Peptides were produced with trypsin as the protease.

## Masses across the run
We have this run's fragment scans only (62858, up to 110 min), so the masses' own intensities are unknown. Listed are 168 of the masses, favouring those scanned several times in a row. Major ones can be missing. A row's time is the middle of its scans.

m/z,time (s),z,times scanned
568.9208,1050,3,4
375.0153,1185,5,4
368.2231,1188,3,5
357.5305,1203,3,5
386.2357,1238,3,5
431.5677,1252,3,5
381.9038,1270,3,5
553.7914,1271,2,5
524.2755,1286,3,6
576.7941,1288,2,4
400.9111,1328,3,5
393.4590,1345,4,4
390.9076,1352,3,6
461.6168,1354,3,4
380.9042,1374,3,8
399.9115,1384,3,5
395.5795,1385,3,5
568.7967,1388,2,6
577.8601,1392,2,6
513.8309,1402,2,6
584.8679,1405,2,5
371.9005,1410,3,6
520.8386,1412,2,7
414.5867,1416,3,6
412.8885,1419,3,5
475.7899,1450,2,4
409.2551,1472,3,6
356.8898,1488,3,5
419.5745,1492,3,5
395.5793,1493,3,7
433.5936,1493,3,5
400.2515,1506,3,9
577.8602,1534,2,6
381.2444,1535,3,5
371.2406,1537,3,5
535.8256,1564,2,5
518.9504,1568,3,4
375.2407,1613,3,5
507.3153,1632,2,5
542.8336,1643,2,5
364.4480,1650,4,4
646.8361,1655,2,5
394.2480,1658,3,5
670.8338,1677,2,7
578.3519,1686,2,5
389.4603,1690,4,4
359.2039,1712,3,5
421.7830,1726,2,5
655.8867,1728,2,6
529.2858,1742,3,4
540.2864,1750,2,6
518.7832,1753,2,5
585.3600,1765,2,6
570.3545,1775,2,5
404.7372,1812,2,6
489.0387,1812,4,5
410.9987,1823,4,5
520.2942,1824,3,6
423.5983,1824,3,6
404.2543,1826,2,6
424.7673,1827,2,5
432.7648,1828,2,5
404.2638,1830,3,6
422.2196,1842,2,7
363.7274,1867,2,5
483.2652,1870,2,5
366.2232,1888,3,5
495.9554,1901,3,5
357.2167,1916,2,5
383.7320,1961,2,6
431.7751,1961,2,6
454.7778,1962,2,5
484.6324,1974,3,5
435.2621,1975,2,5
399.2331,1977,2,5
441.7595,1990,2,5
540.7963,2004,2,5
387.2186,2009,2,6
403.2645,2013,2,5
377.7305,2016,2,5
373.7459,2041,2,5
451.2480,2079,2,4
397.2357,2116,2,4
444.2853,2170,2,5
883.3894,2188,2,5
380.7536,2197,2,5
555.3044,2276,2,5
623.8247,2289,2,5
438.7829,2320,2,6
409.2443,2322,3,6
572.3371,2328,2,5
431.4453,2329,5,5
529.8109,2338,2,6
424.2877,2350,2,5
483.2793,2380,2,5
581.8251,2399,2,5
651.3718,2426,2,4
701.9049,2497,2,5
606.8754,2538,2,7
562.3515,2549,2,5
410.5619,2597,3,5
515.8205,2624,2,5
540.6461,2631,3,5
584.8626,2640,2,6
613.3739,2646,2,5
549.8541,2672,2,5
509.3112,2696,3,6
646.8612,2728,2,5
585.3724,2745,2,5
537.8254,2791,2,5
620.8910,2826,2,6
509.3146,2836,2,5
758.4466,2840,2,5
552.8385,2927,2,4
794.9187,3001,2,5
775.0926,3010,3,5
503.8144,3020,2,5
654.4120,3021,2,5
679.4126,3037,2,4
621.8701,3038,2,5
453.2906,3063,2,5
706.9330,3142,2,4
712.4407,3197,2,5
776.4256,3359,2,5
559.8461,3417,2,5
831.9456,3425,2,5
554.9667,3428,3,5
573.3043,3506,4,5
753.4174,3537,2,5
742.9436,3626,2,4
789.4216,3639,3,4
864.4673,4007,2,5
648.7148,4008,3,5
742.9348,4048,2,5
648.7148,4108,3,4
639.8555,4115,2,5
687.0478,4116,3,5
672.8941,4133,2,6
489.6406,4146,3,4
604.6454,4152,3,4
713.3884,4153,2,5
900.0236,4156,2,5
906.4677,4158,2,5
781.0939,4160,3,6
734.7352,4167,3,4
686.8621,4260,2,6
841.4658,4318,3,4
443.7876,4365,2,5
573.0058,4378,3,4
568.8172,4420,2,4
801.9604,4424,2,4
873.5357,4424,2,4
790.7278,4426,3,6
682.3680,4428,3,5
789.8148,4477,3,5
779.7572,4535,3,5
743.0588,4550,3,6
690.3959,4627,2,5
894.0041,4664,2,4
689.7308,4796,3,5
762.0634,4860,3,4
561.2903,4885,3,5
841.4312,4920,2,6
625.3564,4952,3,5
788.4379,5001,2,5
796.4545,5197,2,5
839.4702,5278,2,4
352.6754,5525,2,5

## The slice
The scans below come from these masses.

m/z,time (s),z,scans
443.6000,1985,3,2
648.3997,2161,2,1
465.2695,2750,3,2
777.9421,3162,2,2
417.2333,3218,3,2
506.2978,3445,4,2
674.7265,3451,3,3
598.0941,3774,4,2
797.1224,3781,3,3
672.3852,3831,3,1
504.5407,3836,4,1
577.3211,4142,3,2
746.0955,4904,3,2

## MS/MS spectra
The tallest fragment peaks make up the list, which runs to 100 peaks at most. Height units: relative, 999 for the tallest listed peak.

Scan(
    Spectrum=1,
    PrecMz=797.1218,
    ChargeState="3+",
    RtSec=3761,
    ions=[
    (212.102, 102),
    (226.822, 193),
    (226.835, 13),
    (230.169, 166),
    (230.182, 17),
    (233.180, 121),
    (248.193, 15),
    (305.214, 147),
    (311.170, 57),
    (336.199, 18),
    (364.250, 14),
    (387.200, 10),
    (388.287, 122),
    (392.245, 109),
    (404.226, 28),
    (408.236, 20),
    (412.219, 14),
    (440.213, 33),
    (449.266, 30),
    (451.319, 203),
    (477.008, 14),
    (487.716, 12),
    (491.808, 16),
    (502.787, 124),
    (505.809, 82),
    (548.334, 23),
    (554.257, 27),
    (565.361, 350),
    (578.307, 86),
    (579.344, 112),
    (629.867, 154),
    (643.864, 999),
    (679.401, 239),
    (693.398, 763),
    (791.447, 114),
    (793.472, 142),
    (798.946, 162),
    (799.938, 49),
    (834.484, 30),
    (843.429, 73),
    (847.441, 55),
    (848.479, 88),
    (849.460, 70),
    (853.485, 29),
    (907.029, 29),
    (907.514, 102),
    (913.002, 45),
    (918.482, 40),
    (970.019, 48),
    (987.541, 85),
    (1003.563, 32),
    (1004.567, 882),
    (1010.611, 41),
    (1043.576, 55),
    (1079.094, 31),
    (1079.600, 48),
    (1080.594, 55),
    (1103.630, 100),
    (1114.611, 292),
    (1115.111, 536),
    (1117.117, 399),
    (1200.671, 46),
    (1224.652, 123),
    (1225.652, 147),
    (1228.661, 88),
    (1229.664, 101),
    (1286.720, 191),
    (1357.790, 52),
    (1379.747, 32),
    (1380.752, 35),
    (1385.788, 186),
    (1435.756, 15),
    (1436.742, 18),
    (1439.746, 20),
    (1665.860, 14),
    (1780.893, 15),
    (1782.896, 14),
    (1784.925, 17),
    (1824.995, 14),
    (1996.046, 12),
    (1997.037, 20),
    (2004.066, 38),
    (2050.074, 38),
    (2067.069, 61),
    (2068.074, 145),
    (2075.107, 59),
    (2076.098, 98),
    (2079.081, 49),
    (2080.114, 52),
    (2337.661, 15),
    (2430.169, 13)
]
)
Putative IDs:
1) (+304.21)-SGEK(+304.21)FEVPNVENK(+304.21): 99%
Fragment matches:
y1 451.319
y2 565.361
y4 793.472
y5 907.514
y6 1004.567
y6^2 502.787
y7 1103.630
y9 1379.747
b1 392.245
b2 449.266
b3 578.307
b4 1010.611
b4^2 505.809
b5^2 579.344
b6 1286.720
b6^2 643.864
b7 1385.788
b7^2 693.398
b9^2 798.946
b10^2 848.479
b11 1824.995
b11^2 913.002
b12^2 970.019
y2-NH3 548.334
y6-NH3 987.541
a1 364.250
a7 1357.790
p-NH3^3 791.447
internal-PN 212.102
internal-VPN 311.170
internal-EVPN 440.213
internal-PNVEN 554.257
tag ion 305.214
y9 isotope 1380.752

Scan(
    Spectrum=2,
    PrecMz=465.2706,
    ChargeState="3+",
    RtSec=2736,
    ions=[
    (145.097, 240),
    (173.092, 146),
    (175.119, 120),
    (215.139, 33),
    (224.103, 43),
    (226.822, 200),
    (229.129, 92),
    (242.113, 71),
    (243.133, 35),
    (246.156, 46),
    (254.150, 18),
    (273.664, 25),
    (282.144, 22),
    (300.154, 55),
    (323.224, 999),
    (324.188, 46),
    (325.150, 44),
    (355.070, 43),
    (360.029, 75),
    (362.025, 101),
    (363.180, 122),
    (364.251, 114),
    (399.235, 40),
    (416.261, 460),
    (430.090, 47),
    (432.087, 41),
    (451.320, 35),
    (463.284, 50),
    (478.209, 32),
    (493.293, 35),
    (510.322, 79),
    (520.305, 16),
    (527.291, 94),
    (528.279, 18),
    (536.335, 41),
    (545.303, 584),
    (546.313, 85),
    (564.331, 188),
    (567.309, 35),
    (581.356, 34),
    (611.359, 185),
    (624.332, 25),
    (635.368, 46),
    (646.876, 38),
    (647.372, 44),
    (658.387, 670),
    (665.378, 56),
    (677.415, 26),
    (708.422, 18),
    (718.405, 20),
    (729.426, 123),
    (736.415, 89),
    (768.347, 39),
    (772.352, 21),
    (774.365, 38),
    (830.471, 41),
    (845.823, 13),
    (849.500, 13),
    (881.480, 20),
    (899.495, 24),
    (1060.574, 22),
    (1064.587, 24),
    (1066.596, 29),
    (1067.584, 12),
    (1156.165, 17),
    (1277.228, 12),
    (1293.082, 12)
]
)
Putative IDs:
1) (+304.21)-TASTALEGIAR: 99%
Fragment matches:
y1 175.119
y2 246.156
y4 416.261
y5 545.303
y6 658.387
y7 729.426
y8 830.471
b3 564.331
b4 665.378
b5 736.415
b6 849.500
y2-NH3 229.129
y4-NH3 399.235
y5-H2O 527.291
y5-NH3 528.279
y9-H2O 899.495
b4-H2O 647.372
b5-H2O 718.405
a3 536.335
a5 708.422
internal-TA-CO 145.097
internal-TA 173.092
internal-LE-CO 215.139
internal-LE 243.133
internal-LEG-H2O 282.144
internal-LEG 300.154

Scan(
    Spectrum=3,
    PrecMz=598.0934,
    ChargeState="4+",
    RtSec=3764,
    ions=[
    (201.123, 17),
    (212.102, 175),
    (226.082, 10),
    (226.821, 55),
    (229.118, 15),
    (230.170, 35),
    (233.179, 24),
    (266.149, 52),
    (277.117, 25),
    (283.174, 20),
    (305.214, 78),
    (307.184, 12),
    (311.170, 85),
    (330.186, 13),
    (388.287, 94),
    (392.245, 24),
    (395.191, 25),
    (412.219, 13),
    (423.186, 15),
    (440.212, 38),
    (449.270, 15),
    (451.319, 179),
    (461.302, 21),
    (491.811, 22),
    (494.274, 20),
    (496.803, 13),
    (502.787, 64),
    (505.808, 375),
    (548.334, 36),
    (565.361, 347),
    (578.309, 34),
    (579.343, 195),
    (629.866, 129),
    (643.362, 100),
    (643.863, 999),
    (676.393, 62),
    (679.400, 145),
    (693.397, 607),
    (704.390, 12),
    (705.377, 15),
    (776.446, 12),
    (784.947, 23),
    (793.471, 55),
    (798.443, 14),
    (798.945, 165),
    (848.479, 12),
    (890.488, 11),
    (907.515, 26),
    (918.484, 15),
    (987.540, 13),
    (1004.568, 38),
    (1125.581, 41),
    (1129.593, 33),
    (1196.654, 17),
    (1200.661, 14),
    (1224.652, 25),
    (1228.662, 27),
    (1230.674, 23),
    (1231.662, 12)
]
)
Same neutral mass as scan 1, in a different charge state and at about the same time. Shared peaks include that scan's b9^2, b10^2, y1, y2, y4, y5, y6 and y6^2.
Putative IDs:
1) (+304.21)-SGEK(+304.21)FEVPNVENK(+304.21): 99%
Fragment matches:
y1 451.319
y2 565.361
y4 793.471
y5 907.515
y6 1004.568
y6^2 502.787
b1 392.245
b2 449.270
b3 578.309
b4^2 505.808
b5^2 579.343
b6^2 643.863
b7^2 693.397
b9^2 798.945
b10^2 848.479
y2-NH3 548.334
y3-H2O 676.393
y4-NH3 776.446
y5-NH3 890.488
y6-NH3 987.540
y6-NH3^2 494.274
b4-H2O^2 496.803
internal-EV-CO 201.123
internal-PN 212.102
internal-EV 229.118
internal-FE 277.117
internal-VPN 311.170
internal-EVPN 440.212
tag ion 305.214

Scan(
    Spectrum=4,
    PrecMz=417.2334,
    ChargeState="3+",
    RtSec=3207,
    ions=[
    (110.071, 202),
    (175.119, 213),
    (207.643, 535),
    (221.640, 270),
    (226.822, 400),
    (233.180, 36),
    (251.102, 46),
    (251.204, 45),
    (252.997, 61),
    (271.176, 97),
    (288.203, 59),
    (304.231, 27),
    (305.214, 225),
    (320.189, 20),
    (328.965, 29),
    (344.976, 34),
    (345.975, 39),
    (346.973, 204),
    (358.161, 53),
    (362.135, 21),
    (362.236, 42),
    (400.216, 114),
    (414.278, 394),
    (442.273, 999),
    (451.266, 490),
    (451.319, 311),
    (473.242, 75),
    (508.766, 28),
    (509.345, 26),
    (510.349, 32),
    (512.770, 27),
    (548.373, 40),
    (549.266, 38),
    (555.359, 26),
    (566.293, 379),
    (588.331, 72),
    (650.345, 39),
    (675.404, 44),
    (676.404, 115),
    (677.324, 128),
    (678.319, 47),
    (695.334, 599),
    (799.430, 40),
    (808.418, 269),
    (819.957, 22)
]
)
Putative IDs:
1) (+304.21)-HIEDYLR: 99%
Fragment matches:
y1 175.119
y2 288.203
y3 451.266
y4 566.293
y5 695.334
y6 808.418
b1 442.273
b1^2 221.640
b2 555.359
b4 799.430
b4^2 400.216
y2-NH3 271.176
y4-NH3 549.266
y5-H2O 677.324
a1 414.278
internal-IED 358.161
imm(H) 110.071
tag ion 305.214

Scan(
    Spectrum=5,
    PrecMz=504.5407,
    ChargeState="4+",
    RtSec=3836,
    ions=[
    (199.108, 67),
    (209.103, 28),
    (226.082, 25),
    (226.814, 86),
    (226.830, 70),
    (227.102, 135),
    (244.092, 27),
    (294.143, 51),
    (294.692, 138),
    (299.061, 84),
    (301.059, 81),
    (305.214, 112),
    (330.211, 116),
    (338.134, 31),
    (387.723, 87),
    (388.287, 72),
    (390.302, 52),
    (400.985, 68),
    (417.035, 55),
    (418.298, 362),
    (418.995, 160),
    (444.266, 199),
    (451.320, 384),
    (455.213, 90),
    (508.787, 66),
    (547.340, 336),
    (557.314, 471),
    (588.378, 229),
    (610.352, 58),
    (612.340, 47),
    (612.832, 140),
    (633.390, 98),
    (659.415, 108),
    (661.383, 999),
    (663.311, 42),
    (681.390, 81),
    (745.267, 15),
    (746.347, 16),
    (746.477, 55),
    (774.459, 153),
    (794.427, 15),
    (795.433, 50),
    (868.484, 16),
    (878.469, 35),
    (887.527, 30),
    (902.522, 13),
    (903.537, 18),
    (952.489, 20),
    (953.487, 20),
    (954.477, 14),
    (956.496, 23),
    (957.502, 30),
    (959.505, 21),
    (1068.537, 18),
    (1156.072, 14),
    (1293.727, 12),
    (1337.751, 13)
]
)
Putative IDs:
1) (+304.21)-LENIQPELDAHK(+304.21): 99%
Fragment matches:
y1 451.320
y2 588.378
y2^2 294.692
y3 659.415
y3^2 330.211
y4^2 387.723
y5 887.527
y5^2 444.266
y6^2 508.787
y7^2 557.314
b1 418.298
b2 547.340
b3 661.383
b5 902.522
y8-H2O^2 612.340
y8-NH3^2 612.832
a1 390.302
a3 633.390
internal-PE-CO 199.108
internal-AH 209.103
internal-EN-H2O 226.082
internal-PE 227.102
internal-EN 244.092
internal-PELD 455.213
internal-PELDAH 663.311
tag ion 305.214

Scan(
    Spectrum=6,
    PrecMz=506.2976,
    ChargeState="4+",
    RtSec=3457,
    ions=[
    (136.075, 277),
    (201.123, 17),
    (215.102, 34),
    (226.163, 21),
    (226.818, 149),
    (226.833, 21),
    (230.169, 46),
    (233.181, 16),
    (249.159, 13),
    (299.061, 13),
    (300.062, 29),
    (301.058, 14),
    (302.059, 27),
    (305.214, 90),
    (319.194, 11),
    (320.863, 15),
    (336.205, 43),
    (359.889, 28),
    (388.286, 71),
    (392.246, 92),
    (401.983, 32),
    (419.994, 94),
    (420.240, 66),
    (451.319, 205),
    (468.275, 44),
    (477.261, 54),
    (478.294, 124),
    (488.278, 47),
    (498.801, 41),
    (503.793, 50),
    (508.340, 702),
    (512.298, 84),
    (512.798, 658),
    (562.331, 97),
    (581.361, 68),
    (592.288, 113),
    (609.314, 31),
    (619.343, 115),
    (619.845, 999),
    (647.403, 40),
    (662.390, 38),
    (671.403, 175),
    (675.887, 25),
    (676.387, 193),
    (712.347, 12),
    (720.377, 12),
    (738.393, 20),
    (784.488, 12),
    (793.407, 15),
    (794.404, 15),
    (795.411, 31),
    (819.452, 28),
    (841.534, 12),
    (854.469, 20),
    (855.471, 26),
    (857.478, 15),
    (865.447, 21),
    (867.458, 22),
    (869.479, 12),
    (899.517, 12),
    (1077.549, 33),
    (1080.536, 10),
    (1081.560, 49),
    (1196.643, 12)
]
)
Putative IDs:
1) (+304.21)-DGN(+0.98)K(+304.21)VDLYGK(+304.21): 99%
Fragment matches:
y1 451.319
y1^2 226.163
y2 508.340
y3 671.403
y3^2 336.205
y4 784.488
y5 899.517
b1 420.240
b2 477.261
b3 592.288
b4^2 512.798
b5^2 562.331
b6^2 619.845
b7^2 676.387
b4-H2O^2 503.793
a1 392.246
internal-VD 215.102
internal-N(+0.98)K(+304.21)V 647.403
imm(Y) 136.075
tag ion 305.214

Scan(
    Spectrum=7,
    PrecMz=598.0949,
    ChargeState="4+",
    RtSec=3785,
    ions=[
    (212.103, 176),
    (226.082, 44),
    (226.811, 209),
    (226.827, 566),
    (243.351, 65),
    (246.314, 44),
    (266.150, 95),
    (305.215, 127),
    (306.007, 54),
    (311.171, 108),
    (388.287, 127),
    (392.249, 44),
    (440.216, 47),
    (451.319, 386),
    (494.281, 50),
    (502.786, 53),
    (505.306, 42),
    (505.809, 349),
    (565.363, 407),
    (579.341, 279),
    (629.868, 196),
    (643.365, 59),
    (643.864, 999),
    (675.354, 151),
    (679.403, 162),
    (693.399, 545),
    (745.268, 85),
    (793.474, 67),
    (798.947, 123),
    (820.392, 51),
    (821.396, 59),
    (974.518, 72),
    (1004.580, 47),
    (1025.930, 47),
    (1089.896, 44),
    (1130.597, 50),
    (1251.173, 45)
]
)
The same precursor as scan 3 and at about the same time. The peaks in common include scan 3's b6^2, b7^2, b9^2, y1, y2, y4, y6 and y6^2.
Putative IDs:
1) (+304.21)-SGEK(+304.21)FEVPNVENK(+304.21): 99%
Fragment matches:
y1 451.319
y2 565.363
y4 793.474
y6 1004.580
y6^2 502.786
b1 392.249
b4^2 505.809
b5^2 579.341
b6^2 643.864
b7^2 693.399
b9^2 798.947
y6-NH3^2 494.281
internal-PN 212.103
internal-VPN 311.171
internal-EVPN 440.216
tag ion 305.215

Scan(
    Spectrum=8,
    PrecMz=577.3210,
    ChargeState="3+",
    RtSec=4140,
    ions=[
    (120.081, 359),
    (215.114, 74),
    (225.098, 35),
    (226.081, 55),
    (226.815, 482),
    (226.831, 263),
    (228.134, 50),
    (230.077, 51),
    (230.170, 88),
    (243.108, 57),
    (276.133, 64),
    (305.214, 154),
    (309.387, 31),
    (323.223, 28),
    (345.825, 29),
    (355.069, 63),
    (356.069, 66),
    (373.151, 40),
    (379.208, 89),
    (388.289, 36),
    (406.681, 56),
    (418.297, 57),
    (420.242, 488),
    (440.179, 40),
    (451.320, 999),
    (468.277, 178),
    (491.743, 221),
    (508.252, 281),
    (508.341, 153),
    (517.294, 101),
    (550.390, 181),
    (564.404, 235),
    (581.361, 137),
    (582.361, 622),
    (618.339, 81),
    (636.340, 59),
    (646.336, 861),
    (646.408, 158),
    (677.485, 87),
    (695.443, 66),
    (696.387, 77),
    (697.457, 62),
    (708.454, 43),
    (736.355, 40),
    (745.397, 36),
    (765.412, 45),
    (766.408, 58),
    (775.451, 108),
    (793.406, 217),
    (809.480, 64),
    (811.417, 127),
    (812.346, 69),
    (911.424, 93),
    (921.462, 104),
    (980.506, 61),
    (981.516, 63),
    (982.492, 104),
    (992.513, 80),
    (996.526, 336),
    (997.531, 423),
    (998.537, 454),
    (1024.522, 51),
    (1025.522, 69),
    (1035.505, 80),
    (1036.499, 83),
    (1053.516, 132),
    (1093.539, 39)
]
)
Putative IDs:
1) (+304.21)-DPEFQNIMK(+304.21): 99%
Fragment matches:
y1 451.320
y2 582.361
y3 695.443
y4 809.480
b1 420.242
b2 517.294
b3 646.336
b4 793.406
b5 921.462
b6 1035.505
a3 618.339
a4 765.412
imm(F) 120.081
tag ion 305.214
Looks chimeric with: (+304.21)-LIDEFGR, 2+, precursor 577.33. Ions: y3 379.208, y4 508.252, b3 646.408, b4 775.451

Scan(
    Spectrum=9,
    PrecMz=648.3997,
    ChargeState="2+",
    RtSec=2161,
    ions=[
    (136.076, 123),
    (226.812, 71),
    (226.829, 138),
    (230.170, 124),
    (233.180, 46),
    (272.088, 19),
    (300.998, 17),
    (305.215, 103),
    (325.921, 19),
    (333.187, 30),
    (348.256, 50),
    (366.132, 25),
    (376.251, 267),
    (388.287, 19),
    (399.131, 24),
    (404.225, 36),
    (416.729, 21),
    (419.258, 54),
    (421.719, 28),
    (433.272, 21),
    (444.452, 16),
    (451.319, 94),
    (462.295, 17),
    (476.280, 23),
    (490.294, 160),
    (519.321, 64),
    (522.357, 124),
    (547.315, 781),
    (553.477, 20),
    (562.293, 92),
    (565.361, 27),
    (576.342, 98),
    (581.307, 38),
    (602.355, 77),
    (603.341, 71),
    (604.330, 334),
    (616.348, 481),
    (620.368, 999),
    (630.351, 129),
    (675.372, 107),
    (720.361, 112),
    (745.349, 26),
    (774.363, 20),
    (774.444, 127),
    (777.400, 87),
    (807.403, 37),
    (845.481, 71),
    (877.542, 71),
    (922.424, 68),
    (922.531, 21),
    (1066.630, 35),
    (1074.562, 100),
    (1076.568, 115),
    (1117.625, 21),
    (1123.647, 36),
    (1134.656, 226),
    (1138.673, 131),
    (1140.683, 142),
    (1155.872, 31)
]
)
Putative IDs:
1) (+304.21)-NGQAVAK(+304.21): 98%
Fragment matches:
y1 451.319
y2 522.357
y6 877.542
b1 419.258
b2 476.280
b4 675.372
b5 774.444
b6 845.481
a3 576.342
tag ion 305.215

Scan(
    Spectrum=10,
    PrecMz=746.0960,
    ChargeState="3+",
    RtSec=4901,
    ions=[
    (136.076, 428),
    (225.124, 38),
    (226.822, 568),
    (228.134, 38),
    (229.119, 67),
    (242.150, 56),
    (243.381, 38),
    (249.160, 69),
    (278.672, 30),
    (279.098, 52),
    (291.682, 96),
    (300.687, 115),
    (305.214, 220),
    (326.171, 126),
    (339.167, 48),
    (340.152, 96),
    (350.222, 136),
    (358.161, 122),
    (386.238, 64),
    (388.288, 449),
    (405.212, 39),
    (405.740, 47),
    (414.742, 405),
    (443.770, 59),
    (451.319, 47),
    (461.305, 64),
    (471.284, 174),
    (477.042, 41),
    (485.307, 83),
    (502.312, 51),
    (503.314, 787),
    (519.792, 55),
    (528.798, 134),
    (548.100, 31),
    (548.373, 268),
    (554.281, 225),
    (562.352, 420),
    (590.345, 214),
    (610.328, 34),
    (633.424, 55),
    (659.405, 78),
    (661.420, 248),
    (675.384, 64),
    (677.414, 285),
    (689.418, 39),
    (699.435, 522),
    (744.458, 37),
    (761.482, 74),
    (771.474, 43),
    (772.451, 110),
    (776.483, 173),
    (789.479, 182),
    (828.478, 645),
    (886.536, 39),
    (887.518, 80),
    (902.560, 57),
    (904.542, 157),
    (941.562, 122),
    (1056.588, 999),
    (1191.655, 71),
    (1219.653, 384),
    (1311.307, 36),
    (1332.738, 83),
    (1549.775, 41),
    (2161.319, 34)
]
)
Putative IDs:
1) (+304.21)-PTPVELDYIQVEK(+304.21)P: 99%
Fragment matches:
y2 548.373
y3 677.414
y4 776.483
y5 904.542
b2 503.314
b4 699.435
b5 828.478
b6 941.562
b7 1056.588
b8 1219.653
b9 1332.738
y3-H2O 659.405
y5-H2O 886.536
y5-NH3 887.518
y5-H2O^2 443.770
b2-H2O 485.307
a8 1191.655
internal-QV 228.134
internal-VE 229.119
internal-IQ 242.150
internal-DY 279.098
internal-PVE 326.171
internal-ELD-H2O 340.152
internal-ELD 358.161
internal-YIQ 405.212
internal-PVELD 554.281
internal-EK(+304.21) 562.352
internal-VEK(+304.21) 661.420
internal-QVEK(+304.21) 789.479
imm(Y) 136.076
tag ion 305.214

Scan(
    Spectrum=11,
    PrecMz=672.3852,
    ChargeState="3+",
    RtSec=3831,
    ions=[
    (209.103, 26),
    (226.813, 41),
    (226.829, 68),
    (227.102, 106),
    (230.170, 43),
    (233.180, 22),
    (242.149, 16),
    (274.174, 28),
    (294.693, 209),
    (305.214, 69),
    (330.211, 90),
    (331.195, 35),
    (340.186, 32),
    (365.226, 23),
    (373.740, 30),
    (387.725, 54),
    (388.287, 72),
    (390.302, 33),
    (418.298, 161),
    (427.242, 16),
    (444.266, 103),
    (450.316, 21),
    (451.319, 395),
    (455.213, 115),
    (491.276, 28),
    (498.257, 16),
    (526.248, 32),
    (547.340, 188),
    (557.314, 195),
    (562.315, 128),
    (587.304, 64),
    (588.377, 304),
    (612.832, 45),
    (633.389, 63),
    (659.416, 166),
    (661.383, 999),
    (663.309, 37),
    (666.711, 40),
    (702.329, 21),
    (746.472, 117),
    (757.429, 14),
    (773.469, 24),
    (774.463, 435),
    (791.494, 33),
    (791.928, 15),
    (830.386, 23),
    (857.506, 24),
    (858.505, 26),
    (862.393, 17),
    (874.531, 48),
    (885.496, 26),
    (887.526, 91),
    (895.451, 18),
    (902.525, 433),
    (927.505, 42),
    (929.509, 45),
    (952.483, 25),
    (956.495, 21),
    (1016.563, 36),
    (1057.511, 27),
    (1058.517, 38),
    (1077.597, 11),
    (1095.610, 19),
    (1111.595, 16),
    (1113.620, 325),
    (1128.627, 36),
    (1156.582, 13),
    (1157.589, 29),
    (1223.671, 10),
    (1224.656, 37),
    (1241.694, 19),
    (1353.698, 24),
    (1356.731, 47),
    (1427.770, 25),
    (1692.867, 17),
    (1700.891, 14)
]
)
Same neutral mass as scan 5, in a different charge state and at about the same time. Shared peaks include that scan's y2, y2^2, y3, y3^2, y4^2, y5, y5^2 and y7^2.
Putative IDs:
1) (+304.21)-LENIQPELDAHK(+304.21): 99%
Fragment matches:
y1 451.319
y2 588.377
y2^2 294.693
y3 659.416
y3^2 330.211
y4^2 387.725
y5 887.526
y5^2 444.266
y6 1016.563
y7 1113.620
y7^2 557.314
b1 418.298
b2 547.340
b3 661.383
b4 774.463
b5 902.525
b7 1128.627
b8 1241.694
b9 1356.731
b10 1427.770
y7-H2O 1095.610
y8-H2O 1223.671
y8-NH3^2 612.832
b5-NH3 885.496
b7-NH3 1111.595
a1 390.302
a3 633.389
a4 746.472
a5 874.531
p-NH3^3 666.711
internal-AH 209.103
internal-PE 227.102
internal-IQ 242.149
internal-PEL 340.186
internal-PELD 455.213
internal-PELDA 526.248
internal-PELDAH 663.309
tag ion 305.214

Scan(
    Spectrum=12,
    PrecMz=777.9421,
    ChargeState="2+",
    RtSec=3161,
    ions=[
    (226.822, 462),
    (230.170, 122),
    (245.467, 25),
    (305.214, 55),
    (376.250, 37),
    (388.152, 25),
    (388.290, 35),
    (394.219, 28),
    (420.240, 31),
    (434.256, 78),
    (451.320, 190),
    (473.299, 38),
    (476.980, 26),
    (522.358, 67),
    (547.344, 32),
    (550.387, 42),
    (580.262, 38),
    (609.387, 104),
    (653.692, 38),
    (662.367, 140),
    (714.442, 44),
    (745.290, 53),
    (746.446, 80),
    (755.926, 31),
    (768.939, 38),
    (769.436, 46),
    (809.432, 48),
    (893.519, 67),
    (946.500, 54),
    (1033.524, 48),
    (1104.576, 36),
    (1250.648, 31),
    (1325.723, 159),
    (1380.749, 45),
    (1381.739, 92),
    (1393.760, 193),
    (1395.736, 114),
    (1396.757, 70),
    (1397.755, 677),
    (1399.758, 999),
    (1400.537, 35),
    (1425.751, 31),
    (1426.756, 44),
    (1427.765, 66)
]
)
Putative IDs:
1) (+304.21)-EIDFHSAK(+304.21): 99%
Fragment matches:
y1 451.320
y2 522.358
y3 609.387
y4 746.446
y5 893.519
b1 434.256
b2 547.344
b3 662.367
b4 809.432
b5 946.500
b6 1033.524
b7 1104.576
p-H2O^2 768.939
p-NH3^2 769.436
tag ion 305.214

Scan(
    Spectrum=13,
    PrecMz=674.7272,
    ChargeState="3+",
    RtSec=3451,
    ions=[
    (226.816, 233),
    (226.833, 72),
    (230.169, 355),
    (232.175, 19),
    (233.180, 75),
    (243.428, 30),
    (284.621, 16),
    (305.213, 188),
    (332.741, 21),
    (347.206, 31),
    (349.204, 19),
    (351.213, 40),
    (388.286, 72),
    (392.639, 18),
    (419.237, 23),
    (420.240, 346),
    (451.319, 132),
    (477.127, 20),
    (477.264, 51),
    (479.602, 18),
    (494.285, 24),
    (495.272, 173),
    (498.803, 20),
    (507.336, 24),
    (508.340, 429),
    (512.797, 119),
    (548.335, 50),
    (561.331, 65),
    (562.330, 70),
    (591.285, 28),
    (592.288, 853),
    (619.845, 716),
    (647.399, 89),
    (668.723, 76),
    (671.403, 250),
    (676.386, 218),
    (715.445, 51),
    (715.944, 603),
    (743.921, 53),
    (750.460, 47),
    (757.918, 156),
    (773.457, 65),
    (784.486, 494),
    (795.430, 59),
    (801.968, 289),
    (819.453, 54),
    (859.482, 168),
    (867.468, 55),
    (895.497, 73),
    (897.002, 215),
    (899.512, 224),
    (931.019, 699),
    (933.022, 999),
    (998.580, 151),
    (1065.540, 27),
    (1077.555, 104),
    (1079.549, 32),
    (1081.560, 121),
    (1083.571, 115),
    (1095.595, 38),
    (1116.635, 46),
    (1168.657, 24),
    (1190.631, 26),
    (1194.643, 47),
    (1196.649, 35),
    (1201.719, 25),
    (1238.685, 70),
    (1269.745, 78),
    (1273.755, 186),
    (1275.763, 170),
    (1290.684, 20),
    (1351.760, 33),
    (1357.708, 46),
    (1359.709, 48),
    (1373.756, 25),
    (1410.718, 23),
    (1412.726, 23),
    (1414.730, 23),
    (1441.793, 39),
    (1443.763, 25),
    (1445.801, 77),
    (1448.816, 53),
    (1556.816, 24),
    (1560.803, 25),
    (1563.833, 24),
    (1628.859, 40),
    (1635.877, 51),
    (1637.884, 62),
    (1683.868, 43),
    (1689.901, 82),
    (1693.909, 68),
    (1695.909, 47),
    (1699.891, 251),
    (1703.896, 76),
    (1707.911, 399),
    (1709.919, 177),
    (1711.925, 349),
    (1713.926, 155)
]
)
Same neutral mass as scan 6, at another charge and at about the same time. The peaks in common include scan 6's b5^2, b6^2, b7^2, y1, y2, y3, y4 and y5.
Putative IDs:
1) (+304.21)-DGN(+0.98)K(+304.21)VDLYGK(+304.21): 99%
Fragment matches:
y1 451.319
y2 508.340
y3 671.403
y4 784.486
y5 899.512
y6 998.580
y7^2 715.944
y8^2 773.457
y9^2 801.968
b1 420.240
b2 477.264
b3 592.288
b4^2 512.797
b5^2 562.330
b6 1238.685
b6^2 619.845
b7 1351.760
b7^2 676.386
b8^2 757.918
p-H2O^3 668.723
internal-N(+0.98)K(+304.21) 548.335
internal-N(+0.98)K(+304.21)V 647.399
tag ion 305.213

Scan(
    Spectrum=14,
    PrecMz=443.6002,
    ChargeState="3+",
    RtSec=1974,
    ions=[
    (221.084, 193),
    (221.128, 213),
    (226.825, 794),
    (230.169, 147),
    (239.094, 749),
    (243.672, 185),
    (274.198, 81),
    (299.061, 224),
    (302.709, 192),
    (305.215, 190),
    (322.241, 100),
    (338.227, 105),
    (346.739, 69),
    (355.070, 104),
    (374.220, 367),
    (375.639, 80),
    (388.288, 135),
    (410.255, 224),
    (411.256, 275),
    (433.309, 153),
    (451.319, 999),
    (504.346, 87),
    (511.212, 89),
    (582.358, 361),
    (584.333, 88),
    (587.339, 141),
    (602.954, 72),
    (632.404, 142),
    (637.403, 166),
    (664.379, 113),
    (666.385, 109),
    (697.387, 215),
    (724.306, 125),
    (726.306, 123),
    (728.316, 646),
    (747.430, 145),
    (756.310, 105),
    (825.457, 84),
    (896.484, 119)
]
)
Putative IDs:
1) (+304.21)-KAGADMK(+304.21): 65%
2) K(+304.21)AGADMK(+304.21): 20%
The doubt is over which residue is modified.
Fragment matches (best match):
y1 451.319
y2 582.358
y3 697.387
y6 896.484
b1 433.309
b2 504.346
b4 632.404
b5 747.430
b5^2 374.220
b2-H2O^2 243.672
tag ion 305.215

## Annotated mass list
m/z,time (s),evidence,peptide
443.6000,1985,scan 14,(+304.21)-KAGADMK(+304.21) (site uncertain)
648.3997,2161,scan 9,(+304.21)-NGQAVAK(+304.21)
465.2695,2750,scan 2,(+304.21)-TASTALEGIAR
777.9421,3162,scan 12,(+304.21)-EIDFHSAK(+304.21)
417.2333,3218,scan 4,(+304.21)-HIEDYLR
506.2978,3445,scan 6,(+304.21)-DGN(+0.98)K(+304.21)VDLYGK(+304.21)
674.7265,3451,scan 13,(+304.21)-DGN(+0.98)K(+304.21)VDLYGK(+304.21)
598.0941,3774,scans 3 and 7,(+304.21)-SGEK(+304.21)FEVPNVENK(+304.21)
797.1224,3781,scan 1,(+304.21)-SGEK(+304.21)FEVPNVENK(+304.21)
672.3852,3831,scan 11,(+304.21)-LENIQPELDAHK(+304.21)
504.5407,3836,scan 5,(+304.21)-LENIQPELDAHK(+304.21)
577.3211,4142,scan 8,(+304.21)-DPEFQNIMK(+304.21)
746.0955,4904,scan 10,(+304.21)-PTPVELDYIQVEK(+304.21)P